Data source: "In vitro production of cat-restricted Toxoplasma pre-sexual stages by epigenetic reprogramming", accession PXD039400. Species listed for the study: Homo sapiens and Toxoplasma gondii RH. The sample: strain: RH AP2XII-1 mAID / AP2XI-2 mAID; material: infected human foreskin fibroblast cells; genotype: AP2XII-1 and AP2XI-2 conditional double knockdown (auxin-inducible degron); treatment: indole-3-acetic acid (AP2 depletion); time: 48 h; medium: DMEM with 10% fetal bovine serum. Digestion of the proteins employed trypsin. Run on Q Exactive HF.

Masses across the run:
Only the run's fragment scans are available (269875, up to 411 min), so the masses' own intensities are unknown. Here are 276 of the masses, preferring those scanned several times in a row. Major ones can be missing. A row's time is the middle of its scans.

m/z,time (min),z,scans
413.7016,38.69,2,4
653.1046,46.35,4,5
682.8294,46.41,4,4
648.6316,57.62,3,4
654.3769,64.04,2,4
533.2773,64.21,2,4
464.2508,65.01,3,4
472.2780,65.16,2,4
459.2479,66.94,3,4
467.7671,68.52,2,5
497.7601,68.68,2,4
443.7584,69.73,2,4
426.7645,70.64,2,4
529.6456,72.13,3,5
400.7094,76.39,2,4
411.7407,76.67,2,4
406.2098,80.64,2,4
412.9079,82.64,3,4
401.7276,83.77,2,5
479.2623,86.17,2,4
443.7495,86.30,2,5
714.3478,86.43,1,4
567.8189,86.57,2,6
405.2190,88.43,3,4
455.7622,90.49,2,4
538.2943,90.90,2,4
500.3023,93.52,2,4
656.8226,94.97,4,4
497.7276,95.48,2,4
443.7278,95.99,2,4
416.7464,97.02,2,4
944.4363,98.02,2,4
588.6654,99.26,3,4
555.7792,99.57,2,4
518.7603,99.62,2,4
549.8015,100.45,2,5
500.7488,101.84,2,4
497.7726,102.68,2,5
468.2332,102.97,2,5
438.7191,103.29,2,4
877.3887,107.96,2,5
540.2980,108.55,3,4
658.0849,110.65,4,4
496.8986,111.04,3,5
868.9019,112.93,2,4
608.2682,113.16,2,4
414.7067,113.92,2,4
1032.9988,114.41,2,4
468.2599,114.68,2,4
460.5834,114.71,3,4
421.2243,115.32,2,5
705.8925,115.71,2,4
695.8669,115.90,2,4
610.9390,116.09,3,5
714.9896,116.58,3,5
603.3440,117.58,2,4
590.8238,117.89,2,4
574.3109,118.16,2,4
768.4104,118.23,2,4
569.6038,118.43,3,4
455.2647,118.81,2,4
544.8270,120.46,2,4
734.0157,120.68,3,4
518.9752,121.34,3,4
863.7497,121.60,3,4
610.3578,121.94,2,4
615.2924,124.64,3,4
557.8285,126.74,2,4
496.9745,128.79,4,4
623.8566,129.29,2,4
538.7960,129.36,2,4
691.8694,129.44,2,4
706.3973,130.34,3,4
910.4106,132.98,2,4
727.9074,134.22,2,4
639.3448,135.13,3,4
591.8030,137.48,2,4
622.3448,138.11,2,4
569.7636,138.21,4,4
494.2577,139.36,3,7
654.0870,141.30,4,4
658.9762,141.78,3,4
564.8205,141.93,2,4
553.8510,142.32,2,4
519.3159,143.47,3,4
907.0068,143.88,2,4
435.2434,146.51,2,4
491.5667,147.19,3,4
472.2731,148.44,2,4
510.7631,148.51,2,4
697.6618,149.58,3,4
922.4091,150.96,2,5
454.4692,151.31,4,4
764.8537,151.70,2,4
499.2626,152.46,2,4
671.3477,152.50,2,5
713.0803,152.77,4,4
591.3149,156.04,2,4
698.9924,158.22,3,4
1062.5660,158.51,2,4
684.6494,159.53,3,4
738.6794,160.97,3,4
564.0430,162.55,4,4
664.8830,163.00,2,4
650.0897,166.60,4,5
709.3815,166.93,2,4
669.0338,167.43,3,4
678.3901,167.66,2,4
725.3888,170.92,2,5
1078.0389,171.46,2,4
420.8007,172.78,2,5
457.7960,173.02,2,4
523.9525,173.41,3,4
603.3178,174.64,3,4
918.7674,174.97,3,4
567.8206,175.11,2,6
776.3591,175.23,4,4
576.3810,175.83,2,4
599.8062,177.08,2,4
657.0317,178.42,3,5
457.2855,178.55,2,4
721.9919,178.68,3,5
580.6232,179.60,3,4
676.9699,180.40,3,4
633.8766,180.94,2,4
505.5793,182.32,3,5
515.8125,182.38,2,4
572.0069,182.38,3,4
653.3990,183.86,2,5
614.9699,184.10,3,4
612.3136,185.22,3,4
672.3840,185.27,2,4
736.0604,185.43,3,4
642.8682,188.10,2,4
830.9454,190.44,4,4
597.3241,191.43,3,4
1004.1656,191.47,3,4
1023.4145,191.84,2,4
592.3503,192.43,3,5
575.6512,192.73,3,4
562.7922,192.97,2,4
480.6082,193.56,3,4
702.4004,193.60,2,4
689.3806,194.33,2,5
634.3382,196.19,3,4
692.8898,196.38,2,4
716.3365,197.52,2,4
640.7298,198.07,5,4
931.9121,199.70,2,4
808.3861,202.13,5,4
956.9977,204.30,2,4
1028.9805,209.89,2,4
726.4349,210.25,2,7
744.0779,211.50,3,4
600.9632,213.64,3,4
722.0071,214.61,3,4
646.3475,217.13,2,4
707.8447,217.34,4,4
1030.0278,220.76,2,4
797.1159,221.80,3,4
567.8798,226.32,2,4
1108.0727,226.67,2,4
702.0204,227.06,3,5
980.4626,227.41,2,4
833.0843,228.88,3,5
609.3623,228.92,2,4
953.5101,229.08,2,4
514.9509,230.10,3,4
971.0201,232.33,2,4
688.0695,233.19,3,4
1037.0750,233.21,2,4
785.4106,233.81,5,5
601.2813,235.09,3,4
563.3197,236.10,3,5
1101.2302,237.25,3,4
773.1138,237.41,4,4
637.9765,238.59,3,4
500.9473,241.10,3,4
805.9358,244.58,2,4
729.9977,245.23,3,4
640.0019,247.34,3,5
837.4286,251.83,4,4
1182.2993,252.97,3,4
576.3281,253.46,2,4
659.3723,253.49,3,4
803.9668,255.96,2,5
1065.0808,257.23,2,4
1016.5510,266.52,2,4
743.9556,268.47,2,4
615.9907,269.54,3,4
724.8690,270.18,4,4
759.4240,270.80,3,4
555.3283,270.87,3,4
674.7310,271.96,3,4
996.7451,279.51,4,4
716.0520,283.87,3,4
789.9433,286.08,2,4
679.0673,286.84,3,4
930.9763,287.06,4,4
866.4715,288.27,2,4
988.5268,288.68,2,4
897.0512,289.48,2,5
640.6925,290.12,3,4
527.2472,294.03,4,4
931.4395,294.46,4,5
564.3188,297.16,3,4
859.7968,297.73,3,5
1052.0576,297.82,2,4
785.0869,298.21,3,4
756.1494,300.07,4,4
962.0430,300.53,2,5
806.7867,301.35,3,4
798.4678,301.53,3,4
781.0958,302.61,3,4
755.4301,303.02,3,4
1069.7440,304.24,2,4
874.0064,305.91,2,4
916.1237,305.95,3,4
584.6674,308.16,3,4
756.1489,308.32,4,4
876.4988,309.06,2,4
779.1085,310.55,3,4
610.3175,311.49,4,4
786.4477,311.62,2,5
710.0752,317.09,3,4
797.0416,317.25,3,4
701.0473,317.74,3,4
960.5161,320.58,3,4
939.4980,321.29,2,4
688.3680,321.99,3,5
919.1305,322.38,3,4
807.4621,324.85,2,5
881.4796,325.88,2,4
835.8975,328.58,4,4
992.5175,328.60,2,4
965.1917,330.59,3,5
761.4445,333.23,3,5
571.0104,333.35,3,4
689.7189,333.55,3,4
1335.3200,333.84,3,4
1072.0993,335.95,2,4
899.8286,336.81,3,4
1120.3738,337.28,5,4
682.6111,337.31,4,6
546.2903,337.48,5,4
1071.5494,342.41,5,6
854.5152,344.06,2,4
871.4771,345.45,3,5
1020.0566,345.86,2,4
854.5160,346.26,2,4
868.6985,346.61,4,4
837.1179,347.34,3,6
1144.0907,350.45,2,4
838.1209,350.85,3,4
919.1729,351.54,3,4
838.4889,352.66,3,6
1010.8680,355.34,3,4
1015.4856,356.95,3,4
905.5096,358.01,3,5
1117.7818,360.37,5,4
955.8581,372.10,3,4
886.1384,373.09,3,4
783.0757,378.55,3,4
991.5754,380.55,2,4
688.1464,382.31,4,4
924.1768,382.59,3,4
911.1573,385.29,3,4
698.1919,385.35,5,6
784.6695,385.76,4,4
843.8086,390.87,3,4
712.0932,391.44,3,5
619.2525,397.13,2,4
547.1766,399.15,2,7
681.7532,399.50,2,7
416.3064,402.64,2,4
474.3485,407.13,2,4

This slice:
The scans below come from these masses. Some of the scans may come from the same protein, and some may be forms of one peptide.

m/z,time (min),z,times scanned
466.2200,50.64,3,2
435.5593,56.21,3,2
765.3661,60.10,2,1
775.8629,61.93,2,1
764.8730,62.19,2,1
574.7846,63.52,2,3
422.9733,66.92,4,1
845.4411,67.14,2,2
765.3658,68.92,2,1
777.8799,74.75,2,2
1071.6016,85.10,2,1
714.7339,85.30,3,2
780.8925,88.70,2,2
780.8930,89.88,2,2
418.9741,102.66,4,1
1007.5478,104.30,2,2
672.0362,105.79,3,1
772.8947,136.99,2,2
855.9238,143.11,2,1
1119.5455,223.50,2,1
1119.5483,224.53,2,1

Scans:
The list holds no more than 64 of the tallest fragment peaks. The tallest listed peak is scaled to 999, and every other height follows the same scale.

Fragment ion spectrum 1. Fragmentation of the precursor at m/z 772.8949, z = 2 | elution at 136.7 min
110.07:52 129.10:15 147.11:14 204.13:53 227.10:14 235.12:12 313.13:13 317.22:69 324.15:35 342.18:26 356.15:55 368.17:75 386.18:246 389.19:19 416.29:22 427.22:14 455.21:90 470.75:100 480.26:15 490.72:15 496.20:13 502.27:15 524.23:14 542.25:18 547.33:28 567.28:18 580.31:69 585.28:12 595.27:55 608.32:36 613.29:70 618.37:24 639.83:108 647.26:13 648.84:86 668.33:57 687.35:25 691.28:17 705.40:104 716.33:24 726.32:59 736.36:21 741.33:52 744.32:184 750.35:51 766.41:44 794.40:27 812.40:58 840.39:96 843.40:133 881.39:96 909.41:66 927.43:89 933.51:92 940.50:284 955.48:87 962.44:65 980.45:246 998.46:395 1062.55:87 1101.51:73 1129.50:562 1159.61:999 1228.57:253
Peak annotations: y1 at 147.11; y2 at 204.13; y3 at 317.22; y4 at 416.29; y5 at 547.33; y6 at 618.37; y7 at 705.40; y9 at 933.51; y10 at 1062.55; y11 at 1159.61; y11++ at 580.31; y12++ at 648.84; b3 at 386.18; b6 at 741.33; b7 at 840.39; b8 at 927.43; b9 at 998.46; b10 at 1129.50; b11 at 1228.57; y1-H2O at 129.10; y12-H2O++ at 639.83; b3-H2O at 368.17; b8-H2O at 909.41; b8-H2O++ at 455.21; b9-H2O at 980.45; b9-H2O++ at 490.72; a10 at 1101.51; PE internal at 227.10; HP internal at 235.12; PEE internal at 356.15; VSAM internal at 389.19; PEEVS internal at 542.25; PEEVSA internal at 613.29; immonium H at 110.07
Top candidate: TFHPEEVSAMVLGK - 0.99

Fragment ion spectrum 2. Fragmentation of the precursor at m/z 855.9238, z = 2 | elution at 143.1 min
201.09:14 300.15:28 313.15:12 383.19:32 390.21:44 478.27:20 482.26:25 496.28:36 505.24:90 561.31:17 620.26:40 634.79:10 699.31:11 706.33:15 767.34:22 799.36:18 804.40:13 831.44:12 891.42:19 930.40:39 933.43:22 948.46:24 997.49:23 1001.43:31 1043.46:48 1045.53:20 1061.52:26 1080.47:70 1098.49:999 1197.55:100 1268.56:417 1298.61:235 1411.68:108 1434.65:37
Peak annotations: y3 at 390.21; y4 at 505.24; y5 at 620.26; y6 at 767.34; y7 at 930.40; y8 at 1001.43; y9 at 1098.49; y10 at 1197.55; y11 at 1298.61; y12 at 1411.68; b2 at 201.09; b3 at 300.15; y9-H2O at 1080.47; b5-H2O at 496.28
Top candidate: EAVITVPAYFN(deam)DSQR - 0.99

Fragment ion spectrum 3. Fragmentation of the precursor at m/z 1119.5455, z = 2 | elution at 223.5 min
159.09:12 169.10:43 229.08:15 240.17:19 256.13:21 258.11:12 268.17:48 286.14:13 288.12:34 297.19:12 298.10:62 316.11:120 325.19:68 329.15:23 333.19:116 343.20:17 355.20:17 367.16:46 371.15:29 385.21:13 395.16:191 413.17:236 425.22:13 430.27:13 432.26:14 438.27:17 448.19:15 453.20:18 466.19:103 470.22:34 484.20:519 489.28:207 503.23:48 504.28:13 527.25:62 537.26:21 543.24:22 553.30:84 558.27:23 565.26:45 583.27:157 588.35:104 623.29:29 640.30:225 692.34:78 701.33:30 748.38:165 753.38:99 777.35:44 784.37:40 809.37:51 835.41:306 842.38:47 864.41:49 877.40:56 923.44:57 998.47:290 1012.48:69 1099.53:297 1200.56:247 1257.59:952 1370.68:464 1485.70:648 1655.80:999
Peak annotations: y2 at 333.19; y3 at 432.26; y4 at 489.28; y5 at 588.35; y6 at 748.38; y7 at 835.41; y8 at 998.47; y9 at 1099.53; y10 at 1200.56; y11 at 1257.59; y12 at 1370.68; y13 at 1485.70; y15 at 1655.80; b2 at 229.08; b3 at 316.11; b4 at 413.17; b5 at 484.20; b6 at 583.27; b7 at 640.30; b8 at 753.38; b3-H2O at 298.10; b4-H2O at 395.16; b5-H2O at 466.19; b6-H2O at 565.26; a3 at 288.12; PA internal at 169.10; SPA internal at 256.13; PAV internal at 268.17; GID internal at 286.14; PAVG internal at 325.19; SPAV internal at 355.20; DSPA internal at 371.15; VGID internal at 385.21; PAVGI internal at 438.27; PAVGID internal at 553.30; immonium W at 159.09
Top candidate: (ac)-ADSPAVGIDLGTTYSC(cam)VGVWK - 0.99

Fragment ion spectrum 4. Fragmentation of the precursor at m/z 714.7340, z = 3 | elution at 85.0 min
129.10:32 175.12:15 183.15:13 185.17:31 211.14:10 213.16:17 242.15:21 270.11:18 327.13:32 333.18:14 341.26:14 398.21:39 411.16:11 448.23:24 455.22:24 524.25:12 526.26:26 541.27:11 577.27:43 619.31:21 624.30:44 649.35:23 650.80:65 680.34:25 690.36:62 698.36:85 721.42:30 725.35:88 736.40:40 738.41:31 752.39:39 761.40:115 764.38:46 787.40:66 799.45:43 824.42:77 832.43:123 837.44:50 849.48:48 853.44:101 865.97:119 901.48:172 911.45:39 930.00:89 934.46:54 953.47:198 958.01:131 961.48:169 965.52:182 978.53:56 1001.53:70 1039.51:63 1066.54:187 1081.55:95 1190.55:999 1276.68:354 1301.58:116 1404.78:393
Peak annotations: y6 at 752.39; y7 at 853.44; y9 at 1081.55; y9++ at 541.27; y12 at 1404.78; y16++ at 901.48; y17++ at 930.00; y18++ at 965.52; b2 at 213.16; b8 at 738.41; y1-H2O at 129.10; a2 at 185.17; IAG internal at 242.15; PGD internal at 270.11; GPGD internal at 327.13
Top candidate: VIAGPGDKPLIEVTYQGEKK - 0.90

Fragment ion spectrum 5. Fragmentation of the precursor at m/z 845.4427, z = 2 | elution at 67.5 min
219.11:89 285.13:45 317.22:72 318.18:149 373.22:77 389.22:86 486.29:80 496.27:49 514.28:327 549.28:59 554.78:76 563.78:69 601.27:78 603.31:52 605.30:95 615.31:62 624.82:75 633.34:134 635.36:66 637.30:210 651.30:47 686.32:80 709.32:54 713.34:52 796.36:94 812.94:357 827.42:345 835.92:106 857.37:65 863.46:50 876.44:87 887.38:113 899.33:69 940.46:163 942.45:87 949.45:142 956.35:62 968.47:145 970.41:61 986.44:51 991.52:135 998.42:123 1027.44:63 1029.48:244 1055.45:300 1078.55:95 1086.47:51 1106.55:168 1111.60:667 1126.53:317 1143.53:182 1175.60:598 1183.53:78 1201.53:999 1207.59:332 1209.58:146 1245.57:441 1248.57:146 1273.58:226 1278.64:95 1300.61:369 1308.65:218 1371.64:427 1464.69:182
Peak annotations: y3 at 317.22; y10 at 1078.55; y11 at 1175.60; b4 at 514.28; b8 at 968.47; b10++ at 563.78; b11 at 1273.58; b11++ at 637.30; y11-CH4SO at 1111.60; b4-H2O at 496.27; b10-H2O++ at 554.78; b11-CH4SO at 1209.58; b12-CH4SO at 1308.65; a4 at 486.29; prec-CH4SO++ at 812.94; prec-H2O++ at 835.92
Top candidate: KTFHPEEVSAM(ox)VLGK isolated at M+1 - 0.55; or other - 0.45

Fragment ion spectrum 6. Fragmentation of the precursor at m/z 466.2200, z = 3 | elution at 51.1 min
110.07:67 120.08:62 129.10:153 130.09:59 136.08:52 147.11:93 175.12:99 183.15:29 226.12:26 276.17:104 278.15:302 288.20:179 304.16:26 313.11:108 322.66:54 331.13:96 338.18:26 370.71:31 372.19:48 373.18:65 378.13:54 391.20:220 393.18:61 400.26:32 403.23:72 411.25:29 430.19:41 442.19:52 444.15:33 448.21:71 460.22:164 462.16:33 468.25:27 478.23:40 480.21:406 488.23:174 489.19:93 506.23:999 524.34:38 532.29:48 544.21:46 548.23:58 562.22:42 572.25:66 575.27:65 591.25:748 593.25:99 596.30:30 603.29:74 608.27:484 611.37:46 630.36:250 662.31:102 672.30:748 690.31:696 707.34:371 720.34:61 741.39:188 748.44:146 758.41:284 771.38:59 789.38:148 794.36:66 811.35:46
Peak annotations: y1 at 147.11; y2 at 278.15; y3 at 393.18; y4 at 480.21; y5 at 608.27; y6 at 707.34; b2 at 276.17; b3 at 391.20; b4 at 506.23; b6 at 690.31; b7 at 789.38; y1-H2O at 129.10; y1-NH3 at 130.09; y5-NH3 at 591.25; b3-H2O at 373.18; b6-H2O at 672.30; a4 at 478.23; prec-H2O+++ at 460.22; QSD-H2O internal at 313.11; QSD internal at 331.13; FDD internal at 378.13; immonium F at 120.08
Top candidate: KFDDPSVQSDMK - 0.99

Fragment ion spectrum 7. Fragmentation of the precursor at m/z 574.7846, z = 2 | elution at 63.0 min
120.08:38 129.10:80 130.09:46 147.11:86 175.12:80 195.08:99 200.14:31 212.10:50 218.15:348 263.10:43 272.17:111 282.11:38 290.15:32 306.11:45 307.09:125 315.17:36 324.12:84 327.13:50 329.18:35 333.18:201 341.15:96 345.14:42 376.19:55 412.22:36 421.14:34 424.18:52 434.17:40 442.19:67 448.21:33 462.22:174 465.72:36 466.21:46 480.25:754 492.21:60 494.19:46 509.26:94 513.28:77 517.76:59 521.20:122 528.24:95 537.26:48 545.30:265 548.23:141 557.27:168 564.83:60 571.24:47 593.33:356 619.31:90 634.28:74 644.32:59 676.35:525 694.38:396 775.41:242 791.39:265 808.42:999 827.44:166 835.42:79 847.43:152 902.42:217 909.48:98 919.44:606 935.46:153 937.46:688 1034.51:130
Peak annotations: y1 at 147.11; y2 at 218.15; y3 at 333.18; y4 at 480.25; y5 at 593.33; y6 at 694.38; y7 at 808.42; y8 at 937.46; y9 at 1034.51; y9++ at 517.76; b2 at 212.10; b3 at 341.15; y1-H2O at 129.10; y1-NH3 at 130.09; y2-H2O at 200.14; y3-H2O at 315.17; y7-NH3 at 791.39; b2-NH3 at 195.08; b3-NH3 at 324.12; FD internal at 263.10; ENT-H2O internal at 327.13; NTI internal at 329.18; ENT internal at 345.14; IFD internal at 376.19; PENT internal at 442.19; immonium F at 120.08
Top candidate: NPENTIFDAK - 0.99

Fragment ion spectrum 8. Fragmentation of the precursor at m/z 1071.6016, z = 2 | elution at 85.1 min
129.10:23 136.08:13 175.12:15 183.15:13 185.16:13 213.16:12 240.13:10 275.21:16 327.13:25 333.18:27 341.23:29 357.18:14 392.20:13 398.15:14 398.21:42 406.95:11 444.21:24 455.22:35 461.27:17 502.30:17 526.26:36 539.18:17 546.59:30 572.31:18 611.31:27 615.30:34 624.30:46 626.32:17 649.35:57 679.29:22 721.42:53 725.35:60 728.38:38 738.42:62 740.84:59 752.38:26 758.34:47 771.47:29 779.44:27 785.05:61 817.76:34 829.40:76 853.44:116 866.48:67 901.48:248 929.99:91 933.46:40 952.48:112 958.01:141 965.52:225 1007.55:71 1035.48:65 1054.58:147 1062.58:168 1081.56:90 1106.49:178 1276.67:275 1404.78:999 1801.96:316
Same neutral mass as scan 4, in a different charge state and at about the same time. Recurring here: that scan's b8, y6, y7, y9, y12, y16++, y17++ and y18++.
Peak annotations: y2 at 275.21; y4 at 461.27; y6 at 752.38; y7 at 853.44; y9 at 1081.56; y12 at 1404.78; y16 at 1801.96; y16++ at 901.48; y17++ at 929.99; y18++ at 965.52; b2 at 213.16; b8 at 738.42; y1-H2O at 129.10; y5-NH3 at 572.31; a2 at 185.16; prec-H2O++ at 1062.58; GPGD internal at 327.13; immonium Y at 136.08
Top candidate: VIAGPGDKPLIEVTYQGEKK - 0.90

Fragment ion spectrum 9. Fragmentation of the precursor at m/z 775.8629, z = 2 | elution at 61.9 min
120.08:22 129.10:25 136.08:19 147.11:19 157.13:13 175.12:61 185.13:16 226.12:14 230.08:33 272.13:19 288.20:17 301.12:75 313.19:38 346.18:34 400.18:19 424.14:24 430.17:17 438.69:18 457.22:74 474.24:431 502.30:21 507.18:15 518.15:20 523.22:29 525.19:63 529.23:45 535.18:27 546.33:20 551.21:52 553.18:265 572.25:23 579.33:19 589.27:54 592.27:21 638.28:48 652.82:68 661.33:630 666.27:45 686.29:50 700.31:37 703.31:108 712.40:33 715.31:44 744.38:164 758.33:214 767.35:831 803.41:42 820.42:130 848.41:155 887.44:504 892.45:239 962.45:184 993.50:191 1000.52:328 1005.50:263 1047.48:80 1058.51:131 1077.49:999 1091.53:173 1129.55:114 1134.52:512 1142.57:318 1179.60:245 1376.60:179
Peak annotations: y1 at 175.12; y3 at 346.18; y4 at 474.24; y5 at 589.27; y6 at 703.31; y8 at 887.44; y9 at 1000.52; y12++ at 661.33; b2 at 230.08; b3 at 301.12; b4 at 400.18; b5 at 551.21; b8 at 848.41; b9 at 962.45; b10 at 1077.49; b13 at 1376.60; y2-NH3 at 272.13; y4-NH3 at 457.22; y5-NH3 at 572.25; y6-NH3 at 686.29; y10-NH3 at 1134.52; y12-NH3++ at 652.82; a8 at 820.42; prec-NH3++ at 767.35; IA-CO internal at 157.13; IA internal at 185.13
Top candidate: NDAVEIIANDQGNR + a sodium ion in place of a proton (+21.982 Da) (site open) - 0.90

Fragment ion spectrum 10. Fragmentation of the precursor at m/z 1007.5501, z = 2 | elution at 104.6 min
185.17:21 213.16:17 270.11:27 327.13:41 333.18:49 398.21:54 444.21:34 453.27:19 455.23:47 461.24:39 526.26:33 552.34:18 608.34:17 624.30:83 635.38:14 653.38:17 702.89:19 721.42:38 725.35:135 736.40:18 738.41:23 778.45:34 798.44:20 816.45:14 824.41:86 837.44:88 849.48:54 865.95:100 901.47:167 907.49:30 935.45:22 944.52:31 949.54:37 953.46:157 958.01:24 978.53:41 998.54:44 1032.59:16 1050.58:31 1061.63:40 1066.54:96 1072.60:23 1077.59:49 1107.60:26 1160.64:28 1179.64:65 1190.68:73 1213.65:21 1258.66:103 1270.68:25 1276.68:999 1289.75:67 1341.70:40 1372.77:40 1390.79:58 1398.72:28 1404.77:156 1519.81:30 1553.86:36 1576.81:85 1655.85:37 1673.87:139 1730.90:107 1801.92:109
Relative to scan 4, this peptide measures about 128.09 Da lighter. The peaks in common include scan 4's b2 and b8. Shifted by that mass, divided by the ion's charge: scan 4's y6 to 624.30 (y5 here), y7 to 725.35 (y6 here), y9 to 953.46 (y8 here), y12 to 1276.68 (y11 here), y16++ to 837.44 (y15++ here).
Peak annotations: y3 at 333.18; y4 at 461.24; y5 at 624.30; y6 at 725.35; y7 at 824.41; y8 at 953.46; y9 at 1066.54; y10 at 1179.64; y11 at 1276.68; y12 at 1404.77; y12++ at 702.89; y13 at 1519.81; y14 at 1576.81; y15 at 1673.87; y15++ at 837.44; y16 at 1730.90; y16++ at 865.95; y17 at 1801.92; y17++ at 901.47; y18++ at 958.01; b2 at 213.16; b8 at 738.41; b11 at 1061.63; b12 at 1190.68; b13 at 1289.75; b14 at 1390.79; b15 at 1553.86; y4-NH3 at 444.21; y8-H2O at 935.45; y11-H2O at 1258.66; y15-H2O at 1655.85; b14-H2O at 1372.77; a2 at 185.17; prec-H2O++ at 998.54; PGD internal at 270.11; GPGD internal at 327.13; PLIE internal at 453.27; PLIEV internal at 552.34; PGDKPL internal at 608.34; PLIEVT internal at 653.38
Top candidate: VIAGPGDKPLIEVTYQGEK - 0.99

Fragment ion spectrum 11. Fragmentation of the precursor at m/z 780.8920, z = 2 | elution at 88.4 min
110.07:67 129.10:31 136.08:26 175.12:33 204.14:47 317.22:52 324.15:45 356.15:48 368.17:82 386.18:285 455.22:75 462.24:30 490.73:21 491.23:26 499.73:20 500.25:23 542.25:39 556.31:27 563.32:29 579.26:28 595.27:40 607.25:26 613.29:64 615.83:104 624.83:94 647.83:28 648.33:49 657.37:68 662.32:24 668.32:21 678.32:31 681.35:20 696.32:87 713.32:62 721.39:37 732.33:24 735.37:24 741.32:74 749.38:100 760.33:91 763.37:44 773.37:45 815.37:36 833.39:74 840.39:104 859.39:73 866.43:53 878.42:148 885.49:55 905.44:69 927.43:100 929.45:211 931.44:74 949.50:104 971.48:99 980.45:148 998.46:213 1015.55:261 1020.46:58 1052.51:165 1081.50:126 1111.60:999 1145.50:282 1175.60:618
Compared with scan 1, this peptide measures about 15.99 Da heavier. Recurring here: scan 1's b3, b6, b7, b8, b9, y2 and y3. Moved by the same mass: scan 1's b10 to 1145.50, y5 to 563.32, y7 to 721.39, y9 to 949.50, y11 to 1175.60.
Peak annotations: y2 at 204.14; y3 at 317.22; y5 at 563.32; y7 at 721.39; y9 at 949.50; y11 at 1175.60; b3 at 386.18; b6 at 741.32; b7 at 840.39; b8 at 927.43; b9 at 998.46; b9++ at 499.73; b10 at 1145.50; y1-H2O at 129.10; y11-CH4SO at 1111.60; y12-H2O++ at 647.83; y12-NH3++ at 648.33; b3-H2O at 368.17; b8-H2O++ at 455.22; b9-H2O at 980.45; b9-H2O++ at 490.73; b10-CH4SO at 1081.50; PEE internal at 356.15; PEEVS internal at 542.25; PEEVSA internal at 613.29; immonium H at 110.07
Top candidate: TFHPEEVSAM(ox)VLGK - 0.99

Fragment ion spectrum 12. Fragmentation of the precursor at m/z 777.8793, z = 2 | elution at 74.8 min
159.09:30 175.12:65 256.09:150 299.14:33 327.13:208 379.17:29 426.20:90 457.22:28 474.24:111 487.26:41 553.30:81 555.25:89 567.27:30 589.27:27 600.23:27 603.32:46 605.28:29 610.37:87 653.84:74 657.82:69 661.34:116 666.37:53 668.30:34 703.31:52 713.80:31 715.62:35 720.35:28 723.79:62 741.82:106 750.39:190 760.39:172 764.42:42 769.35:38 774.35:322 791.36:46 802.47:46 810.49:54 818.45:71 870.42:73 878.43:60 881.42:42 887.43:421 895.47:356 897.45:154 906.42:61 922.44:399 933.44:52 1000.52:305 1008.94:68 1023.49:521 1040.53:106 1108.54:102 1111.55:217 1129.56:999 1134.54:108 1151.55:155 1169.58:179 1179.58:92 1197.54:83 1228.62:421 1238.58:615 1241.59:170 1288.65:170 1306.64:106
Relative to scan 9, this peptide measures about 4.03 Da heavier. Shared peaks include scan 9's y1, y4, y5, y6, y8 and y9. Moved by the same mass: scan 9's b5 to 555.25.
Peak annotations: y1 at 175.12; y4 at 474.24; y5 at 589.27; y6 at 703.31; y7 at 774.35; y8 at 887.43; y9 at 1000.52; y10 at 1129.56; y11 at 1228.62; b2 at 256.09; b3 at 327.13; b4 at 426.20; b5 at 555.25; y4-NH3 at 457.22; y8-NH3 at 870.42; y10-H2O at 1111.55; a3 at 299.14
Top candidate: (+26)-NDAVEIIANDQGNR - 0.90

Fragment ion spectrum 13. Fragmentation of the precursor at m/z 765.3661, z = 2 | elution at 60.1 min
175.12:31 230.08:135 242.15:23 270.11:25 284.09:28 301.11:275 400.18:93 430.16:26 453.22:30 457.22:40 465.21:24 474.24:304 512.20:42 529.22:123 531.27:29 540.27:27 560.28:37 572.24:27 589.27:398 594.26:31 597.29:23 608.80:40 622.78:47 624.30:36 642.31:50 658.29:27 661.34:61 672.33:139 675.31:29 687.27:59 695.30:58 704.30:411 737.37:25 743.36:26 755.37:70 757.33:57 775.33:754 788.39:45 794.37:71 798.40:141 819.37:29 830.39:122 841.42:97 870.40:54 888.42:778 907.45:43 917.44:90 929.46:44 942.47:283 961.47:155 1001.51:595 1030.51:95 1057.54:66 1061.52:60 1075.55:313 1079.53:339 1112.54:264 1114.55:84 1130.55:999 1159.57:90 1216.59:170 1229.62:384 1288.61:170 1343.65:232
Against scan 9, this peptide measures about 20.99 Da lighter. Shared peaks include scan 9's b2, b3, b4, y1, y4 and y5.
Peak annotations: y1 at 175.12; y4 at 474.24; y5 at 589.27; y6 at 704.30; y7 at 775.33; y8 at 888.42; y9 at 1001.51; y10 at 1130.55; y11 at 1229.62; b2 at 230.08; b3 at 301.11; b4 at 400.18; b5 at 529.22; b6 at 642.31; y4-NH3 at 457.22; y5-NH3 at 572.24; y6-NH3 at 687.27; y8-H2O at 870.40; y10-H2O at 1112.54; b3-NH3 at 284.09; b5-NH3 at 512.20; b6-H2O at 624.30; AN(deam)DQ internal at 430.16
Top candidate: NDAVEIIAN(deam)DQGNR - 0.99

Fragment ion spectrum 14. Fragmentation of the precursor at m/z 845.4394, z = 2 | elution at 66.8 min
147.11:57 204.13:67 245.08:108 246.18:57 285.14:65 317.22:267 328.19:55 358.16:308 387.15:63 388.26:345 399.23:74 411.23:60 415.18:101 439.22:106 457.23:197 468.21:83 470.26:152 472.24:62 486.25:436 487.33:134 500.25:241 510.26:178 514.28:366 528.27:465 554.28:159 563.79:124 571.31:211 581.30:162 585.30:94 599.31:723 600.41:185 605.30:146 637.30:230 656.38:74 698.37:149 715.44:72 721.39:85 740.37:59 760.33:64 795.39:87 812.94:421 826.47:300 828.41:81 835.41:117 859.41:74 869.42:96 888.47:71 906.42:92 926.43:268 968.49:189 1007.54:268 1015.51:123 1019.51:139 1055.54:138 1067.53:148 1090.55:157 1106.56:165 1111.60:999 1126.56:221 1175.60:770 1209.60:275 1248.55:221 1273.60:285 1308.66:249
Peak annotations: y1 at 147.11; y2 at 204.13; y3 at 317.22; y7 at 721.39; y11 at 1175.60; b4 at 514.28; b6 at 740.37; b7 at 869.42; b8 at 968.49; b9 at 1055.54; b9++ at 528.27; b10 at 1126.56; b10++ at 563.79; b11 at 1273.60; b11++ at 637.30; y11-CH4SO at 1111.60; b11-CH4SO at 1209.60; b12-CH4SO at 1308.66; prec-CH4SO++ at 812.94; EEV internal at 358.16
Top candidate: KTFHPEEVSAM(ox)VLGK isolated at M+1 - 0.99

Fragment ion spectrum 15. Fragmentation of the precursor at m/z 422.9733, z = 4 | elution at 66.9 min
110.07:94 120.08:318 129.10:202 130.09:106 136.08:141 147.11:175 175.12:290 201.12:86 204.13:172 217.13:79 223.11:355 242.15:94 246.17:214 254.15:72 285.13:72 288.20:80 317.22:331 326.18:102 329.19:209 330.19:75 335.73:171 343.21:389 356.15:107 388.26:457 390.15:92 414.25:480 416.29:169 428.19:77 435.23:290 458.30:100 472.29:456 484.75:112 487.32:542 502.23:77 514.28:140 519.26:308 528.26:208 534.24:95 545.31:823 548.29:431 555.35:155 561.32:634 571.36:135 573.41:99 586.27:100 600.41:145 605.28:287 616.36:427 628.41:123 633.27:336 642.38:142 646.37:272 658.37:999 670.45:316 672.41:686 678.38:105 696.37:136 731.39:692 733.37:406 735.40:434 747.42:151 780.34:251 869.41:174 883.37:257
Against scan 11, this peptide measures about 128.09 Da heavier. Shared peaks include that scan's y2 and y3. Moved by the same mass: scan 11's b3 to 514.28 (b4 here), b6 to 869.41 (b7 here).
Peak annotations: y1 at 147.11; y2 at 204.13; y3 at 317.22; y4 at 416.29; b4 at 514.28; b7 at 869.41; b8++ at 484.75; b9++ at 528.26; y1-H2O at 129.10; y1-NH3 at 130.09; b9-H2O++ at 519.26; immonium H at 110.07; immonium F at 120.08
Top candidate: KTFHPEEVSAM(ox)VLGK - 0.90

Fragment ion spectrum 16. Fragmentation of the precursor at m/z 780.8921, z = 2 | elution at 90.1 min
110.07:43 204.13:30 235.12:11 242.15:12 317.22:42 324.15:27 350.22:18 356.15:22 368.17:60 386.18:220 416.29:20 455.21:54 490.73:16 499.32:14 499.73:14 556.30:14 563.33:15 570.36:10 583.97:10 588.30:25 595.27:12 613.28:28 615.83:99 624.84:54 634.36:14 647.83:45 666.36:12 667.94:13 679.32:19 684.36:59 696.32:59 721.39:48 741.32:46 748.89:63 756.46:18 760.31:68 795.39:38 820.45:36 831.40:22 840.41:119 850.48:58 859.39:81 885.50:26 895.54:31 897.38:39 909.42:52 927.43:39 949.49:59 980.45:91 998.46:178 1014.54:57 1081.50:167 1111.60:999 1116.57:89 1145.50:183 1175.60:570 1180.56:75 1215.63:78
Same precursor as scan 11, but 2 min later. The peaks in common include scan 11's b9++, b10, y2, y3, y5, y7, y9 and y11.
Peak annotations: y2 at 204.13; y3 at 317.22; y4 at 416.29; y5 at 563.33; y6 at 634.36; y7 at 721.39; y8 at 820.45; y9 at 949.49; y11 at 1175.60; y11++ at 588.30; b3 at 386.18; b6 at 741.32; b8 at 927.43; b9 at 998.46; b9++ at 499.73; b10 at 1145.50; b12++ at 679.32; y5-CH4SO at 499.32; y6-CH4SO at 570.36; y8-CH4SO at 756.46; y10-CH4SO at 1014.54; y11-CH4SO at 1111.60; y11-CH4SO++ at 556.30; y12-H2O++ at 647.83; b3-H2O at 368.17; b8-H2O at 909.42; b8-H2O++ at 455.21; b9-H2O at 980.45; b9-H2O++ at 490.73; b10-CH4SO at 1081.50; b11-CH4SO at 1180.56; prec-CH4SO++ at 748.89; HP internal at 235.12; PEE internal at 356.15; PEEVSA internal at 613.28; immonium H at 110.07
Top candidate: TFHPEEVSAM(ox)VLGK - 0.99

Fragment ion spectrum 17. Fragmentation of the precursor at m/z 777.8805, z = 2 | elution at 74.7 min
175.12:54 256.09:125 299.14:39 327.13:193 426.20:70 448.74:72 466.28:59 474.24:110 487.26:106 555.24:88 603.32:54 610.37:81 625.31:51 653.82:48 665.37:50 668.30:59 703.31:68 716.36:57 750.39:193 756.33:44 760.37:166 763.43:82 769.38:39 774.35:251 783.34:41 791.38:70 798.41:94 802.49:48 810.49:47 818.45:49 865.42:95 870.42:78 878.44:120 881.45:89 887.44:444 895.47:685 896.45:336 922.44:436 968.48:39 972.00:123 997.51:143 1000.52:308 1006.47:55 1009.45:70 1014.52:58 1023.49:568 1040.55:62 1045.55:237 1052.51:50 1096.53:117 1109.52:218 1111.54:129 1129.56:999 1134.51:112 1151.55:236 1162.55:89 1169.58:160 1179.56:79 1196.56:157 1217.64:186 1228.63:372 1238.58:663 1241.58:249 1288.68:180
The same precursor as scan 12 and at about the same time. Shared peaks include that scan's y1, y4, y6, y7, y8, y9, y10 and y11.
Peak annotations: y1 at 175.12; y4 at 474.24; y6 at 703.31; y7 at 774.35; y8 at 887.44; y9 at 1000.52; y10 at 1129.56; y11 at 1228.63; b2 at 256.09; b3 at 327.13; b4 at 426.20; b5 at 555.24; a3 at 299.14
Top candidate: (+26)-NDAVEIIANDQGNR - 0.90

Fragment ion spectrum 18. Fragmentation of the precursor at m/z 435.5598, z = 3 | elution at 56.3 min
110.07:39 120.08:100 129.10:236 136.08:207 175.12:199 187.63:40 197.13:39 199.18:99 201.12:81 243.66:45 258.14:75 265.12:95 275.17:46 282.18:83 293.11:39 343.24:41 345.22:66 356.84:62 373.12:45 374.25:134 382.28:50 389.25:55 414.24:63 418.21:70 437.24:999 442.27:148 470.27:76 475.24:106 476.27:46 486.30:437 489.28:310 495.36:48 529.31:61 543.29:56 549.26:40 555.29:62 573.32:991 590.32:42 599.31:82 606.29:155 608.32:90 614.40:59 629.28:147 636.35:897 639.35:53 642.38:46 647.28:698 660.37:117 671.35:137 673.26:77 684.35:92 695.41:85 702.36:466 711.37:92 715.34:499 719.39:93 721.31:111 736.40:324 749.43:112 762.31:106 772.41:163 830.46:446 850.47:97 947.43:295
Compared with scan 7, the neutral mass is about 156.10 Da heavier. Moved by the same mass: that scan's y2 to 374.25 (y3 here), y3 to 489.28 (y4 here), y4 to 636.35 (y5 here), y5 to 749.43 (y6 here).
Peak annotations: y1 at 175.12; y3 at 374.25; y3++ at 187.63; y4 at 489.28; y5 at 636.35; y6 at 749.43; immonium F at 120.08
Top candidate: NPENTIFDAKR - 0.99

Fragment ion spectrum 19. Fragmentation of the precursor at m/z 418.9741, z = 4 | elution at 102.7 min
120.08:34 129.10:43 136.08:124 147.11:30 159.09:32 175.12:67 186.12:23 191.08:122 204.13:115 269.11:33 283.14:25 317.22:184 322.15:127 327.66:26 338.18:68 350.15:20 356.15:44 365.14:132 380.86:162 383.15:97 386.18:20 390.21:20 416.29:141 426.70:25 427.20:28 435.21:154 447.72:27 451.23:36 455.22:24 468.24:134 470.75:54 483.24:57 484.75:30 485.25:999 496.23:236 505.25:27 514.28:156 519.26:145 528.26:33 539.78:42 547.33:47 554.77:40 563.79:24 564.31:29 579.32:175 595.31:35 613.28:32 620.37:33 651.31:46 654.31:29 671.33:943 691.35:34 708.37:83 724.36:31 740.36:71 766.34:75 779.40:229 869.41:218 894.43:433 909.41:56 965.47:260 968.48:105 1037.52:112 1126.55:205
Compared with scan 15, this peptide measures about 16.00 Da lighter. Recurring here: that scan's b4, b7, b8++, b9++, y1, y2, y3 and y4.
Peak annotations: y1 at 147.11; y2 at 204.13; y3 at 317.22; y4 at 416.29; y5 at 547.33; b4 at 514.28; b7 at 869.41; b7++ at 435.21; b8 at 968.48; b8++ at 484.75; b9++ at 528.26; b10 at 1126.55; b10++ at 563.79; y1-H2O at 129.10; y2-H2O at 186.12; b7-NH3++ at 426.70; b9-H2O at 1037.52; b9-H2O++ at 519.26; b10-H2O++ at 554.77; PEE internal at 356.15; TFH internal at 386.18; PEEV internal at 455.22; TFHP internal at 483.24; PEEVSA internal at 613.28; immonium F at 120.08; b7-NH3++ M+1 at 427.20
Top candidate: KTFHPEEVSAMVLGK - 0.99

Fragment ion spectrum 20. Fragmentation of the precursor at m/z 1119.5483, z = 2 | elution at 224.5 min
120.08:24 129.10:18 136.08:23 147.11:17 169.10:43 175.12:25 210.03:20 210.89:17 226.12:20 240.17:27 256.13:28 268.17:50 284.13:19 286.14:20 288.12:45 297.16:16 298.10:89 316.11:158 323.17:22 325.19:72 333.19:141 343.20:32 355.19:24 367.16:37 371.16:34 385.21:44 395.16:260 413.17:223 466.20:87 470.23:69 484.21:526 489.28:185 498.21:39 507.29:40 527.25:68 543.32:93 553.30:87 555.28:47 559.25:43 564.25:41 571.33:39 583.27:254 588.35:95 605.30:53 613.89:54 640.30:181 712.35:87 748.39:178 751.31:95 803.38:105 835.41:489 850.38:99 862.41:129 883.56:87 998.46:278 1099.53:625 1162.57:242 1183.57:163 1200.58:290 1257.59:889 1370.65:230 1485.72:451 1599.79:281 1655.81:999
The same precursor as scan 3. Shared peaks include scan 3's y5, y6, y7, y9, y10, y11, y13 and y15.
Peak annotations: y1 at 147.11; y2 at 333.19; y4 at 489.28; y5 at 588.35; y6 at 748.39; y7 at 835.41; y9 at 1099.53; y10 at 1200.58; y11 at 1257.59; y13 at 1485.72; y15 at 1655.81; b3 at 316.11; b4 at 413.17; b5 at 484.21; b6 at 583.27; b7 at 640.30; y1-H2O at 129.10; y5-NH3 at 571.33; b3-H2O at 298.10; b4-H2O at 395.16; b5-H2O at 466.20; b9-H2O at 850.38; a3 at 288.12; a6 at 555.28; PA internal at 169.10; SPA internal at 256.13; PAV internal at 268.17; GID internal at 286.14; PAVG internal at 325.19; DSPA internal at 371.16; VGID internal at 385.21; immonium Y at 136.08
Top candidate: (ac)-ADSPAVGIDLGTTYSC(cam)VGVWK - 0.99

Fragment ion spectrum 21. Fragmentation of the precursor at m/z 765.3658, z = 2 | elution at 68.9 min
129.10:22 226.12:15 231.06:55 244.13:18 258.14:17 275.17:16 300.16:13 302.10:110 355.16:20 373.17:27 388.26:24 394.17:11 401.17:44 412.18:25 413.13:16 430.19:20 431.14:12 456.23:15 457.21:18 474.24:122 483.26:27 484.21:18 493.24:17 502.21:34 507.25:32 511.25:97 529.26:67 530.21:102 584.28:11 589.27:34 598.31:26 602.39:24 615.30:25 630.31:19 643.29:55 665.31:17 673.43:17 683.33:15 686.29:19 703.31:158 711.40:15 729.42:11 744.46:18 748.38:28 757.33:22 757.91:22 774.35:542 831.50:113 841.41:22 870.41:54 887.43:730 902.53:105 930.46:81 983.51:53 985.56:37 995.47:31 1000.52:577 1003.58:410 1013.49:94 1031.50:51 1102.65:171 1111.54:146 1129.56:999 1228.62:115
Relative to scan 9, this peptide measures about 20.99 Da lighter. Shared peaks include that scan's y4, y5, y6, y8 and y9. Moved by the same mass: that scan's b5 to 530.21.
Peak annotations: y4 at 474.24; y5 at 589.27; y6 at 703.31; y7 at 774.35; y8 at 887.43; y9 at 1000.52; y10 at 1129.56; y11 at 1228.62; b2 at 231.06; b3 at 302.10; b4 at 401.17; b5 at 530.21; b6 at 643.29; y4-H2O at 456.23; y4-NH3 at 457.21; y6-NH3 at 686.29; y7-NH3 at 757.33; y8-NH3 at 870.41; y10-H2O at 1111.54; a4 at 373.17; a5 at 502.21; a6 at 615.30; AVE internal at 300.16
Top candidate: N(deam)DAVEIIANDQGNR - 0.99

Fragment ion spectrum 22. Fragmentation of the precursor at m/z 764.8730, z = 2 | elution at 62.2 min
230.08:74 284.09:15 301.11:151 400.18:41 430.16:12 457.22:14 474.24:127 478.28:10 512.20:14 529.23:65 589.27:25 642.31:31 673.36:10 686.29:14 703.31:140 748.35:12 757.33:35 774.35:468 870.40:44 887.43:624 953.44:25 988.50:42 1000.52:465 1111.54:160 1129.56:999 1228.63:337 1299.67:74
Against scan 21, this peptide measures about 0.99 Da lighter. The peaks in common include that scan's y4, y5, y6, y7, y8, y9, y10 and y11. Shifted by that mass: scan 21's b2 to 230.08, b3 to 301.11, b4 to 400.18, b5 to 529.23, b6 to 642.31.
Peak annotations: y4 at 474.24; y5 at 589.27; y6 at 703.31; y7 at 774.35; y8 at 887.43; y9 at 1000.52; y10 at 1129.56; y11 at 1228.63; y12 at 1299.67; b2 at 230.08; b3 at 301.11; b4 at 400.18; b5 at 529.23; b6 at 642.31; y4-NH3 at 457.22; y6-NH3 at 686.29; y7-NH3 at 757.33; y8-NH3 at 870.40; y10-H2O at 1111.54; b3-NH3 at 284.09; b5-NH3 at 512.20
Top candidate: NDAVEIIANDQGNR - 0.99

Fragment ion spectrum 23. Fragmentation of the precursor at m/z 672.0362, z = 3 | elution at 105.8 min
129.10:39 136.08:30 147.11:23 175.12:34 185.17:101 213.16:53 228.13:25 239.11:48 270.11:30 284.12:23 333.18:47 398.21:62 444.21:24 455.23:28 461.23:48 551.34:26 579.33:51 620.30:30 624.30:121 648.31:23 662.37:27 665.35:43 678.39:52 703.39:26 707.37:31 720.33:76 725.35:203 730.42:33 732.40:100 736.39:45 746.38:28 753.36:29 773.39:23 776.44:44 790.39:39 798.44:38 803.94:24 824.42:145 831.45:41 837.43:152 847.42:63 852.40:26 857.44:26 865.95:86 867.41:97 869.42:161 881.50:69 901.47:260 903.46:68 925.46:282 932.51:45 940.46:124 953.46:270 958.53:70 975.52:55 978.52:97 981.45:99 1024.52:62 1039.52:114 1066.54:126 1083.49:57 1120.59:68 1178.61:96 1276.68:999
Same neutral mass as scan 10, at another charge. Recurring here: scan 10's y5, y6, y7, y8, y9, y11, y16++ and y17++.
Peak annotations: y1 at 147.11; y3 at 333.18; y4 at 461.23; y5 at 624.30; y6 at 725.35; y7 at 824.42; y8 at 953.46; y9 at 1066.54; y11 at 1276.68; y16++ at 865.95; y17++ at 901.47; b2 at 213.16; y1-H2O at 129.10; y4-NH3 at 444.21; y16-NH3++ at 857.44; a2 at 185.17; PGD internal at 270.11; immonium Y at 136.08
Top candidate: VIAGPGDKPLIEVTYQGEK - 0.99

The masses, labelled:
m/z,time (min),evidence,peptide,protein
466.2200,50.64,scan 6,KFDDPSVQSDMK,"Heat shock protein 70, putative (A0A0F7V4M1)"
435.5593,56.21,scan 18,NPENTIFDAKR,"Heat shock protein 70, putative (A0A0F7V4M1)"
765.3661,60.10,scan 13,NDAVEIIAN(deam)DQGNR,"Heat shock protein 70, putative (A0A0F7V4M1)"
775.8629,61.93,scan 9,"NDAVEIIANDQGNR plus a sodium ion in place of a proton (+21.982 Da), site not determined","Heat shock protein 70, putative (A0A0F7V4M1)"
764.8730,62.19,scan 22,NDAVEIIANDQGNR,"Heat shock protein 70, putative (A0A0F7V4M1)"
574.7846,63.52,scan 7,NPENTIFDAK,"Heat shock protein 70, putative (A0A0F7V4M1)"
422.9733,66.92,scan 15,KTFHPEEVSAM(ox)VLGK,"Heat shock protein 70, putative (A0A0F7V4M1)"
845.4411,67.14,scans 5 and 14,KTFHPEEVSAM(ox)VLGK isolated at M+1,"Heat shock protein 70, putative (A0A0F7V4M1)"
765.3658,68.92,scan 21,N(deam)DAVEIIANDQGNR,"Heat shock protein 70, putative (A0A0F7V4M1)"
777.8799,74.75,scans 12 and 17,(+26)-NDAVEIIANDQGNR,"Heat shock protein 70, putative (A0A0F7V4M1)"
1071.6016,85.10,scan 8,VIAGPGDKPLIEVTYQGEKK,"Heat shock protein 70, putative (A0A0F7V4M1)"
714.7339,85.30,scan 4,VIAGPGDKPLIEVTYQGEKK,"Heat shock protein 70, putative (A0A0F7V4M1)"
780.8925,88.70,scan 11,TFHPEEVSAM(ox)VLGK,"Heat shock protein 70, putative (A0A0F7V4M1)"
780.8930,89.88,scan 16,TFHPEEVSAM(ox)VLGK,"Heat shock protein 70, putative (A0A0F7V4M1)"
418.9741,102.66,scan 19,KTFHPEEVSAMVLGK,"Heat shock protein 70, putative (A0A0F7V4M1)"
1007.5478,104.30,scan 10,VIAGPGDKPLIEVTYQGEK,"Heat shock protein 70, putative (A0A0F7V4M1)"
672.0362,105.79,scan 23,VIAGPGDKPLIEVTYQGEK,"Heat shock protein 70, putative (A0A0F7V4M1)"
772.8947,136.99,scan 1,TFHPEEVSAMVLGK,"Heat shock protein 70, putative (A0A0F7V4M1)"
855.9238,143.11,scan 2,EAVITVPAYFN(deam)DSQR,"Heat shock protein 70, putative (A0A0F7V4M1)"
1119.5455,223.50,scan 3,(ac)-ADSPAVGIDLGTTYSC(cam)VGVWK,"Heat shock protein 70, putative (A0A0F7V4M1)"
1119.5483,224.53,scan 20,(ac)-ADSPAVGIDLGTTYSC(cam)VGVWK,"Heat shock protein 70, putative (A0A0F7V4M1)"

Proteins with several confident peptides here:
- Scans 1, 2, 3, 4, 6, 7, 8, 9, 10, 11, 12, 13, 14, 15, 16, 17, 18, 19, 20, 21, 22 and 23: 10 peptides of Heat shock protein 70, putative (BN1205_021100, A0A0F7V4M1, Toxoplasma gondii). These scans cover residues 2-36, 62-72, 77-88, 94-127 and 142-156 of its 667 residues. Scan 5 may belong here too.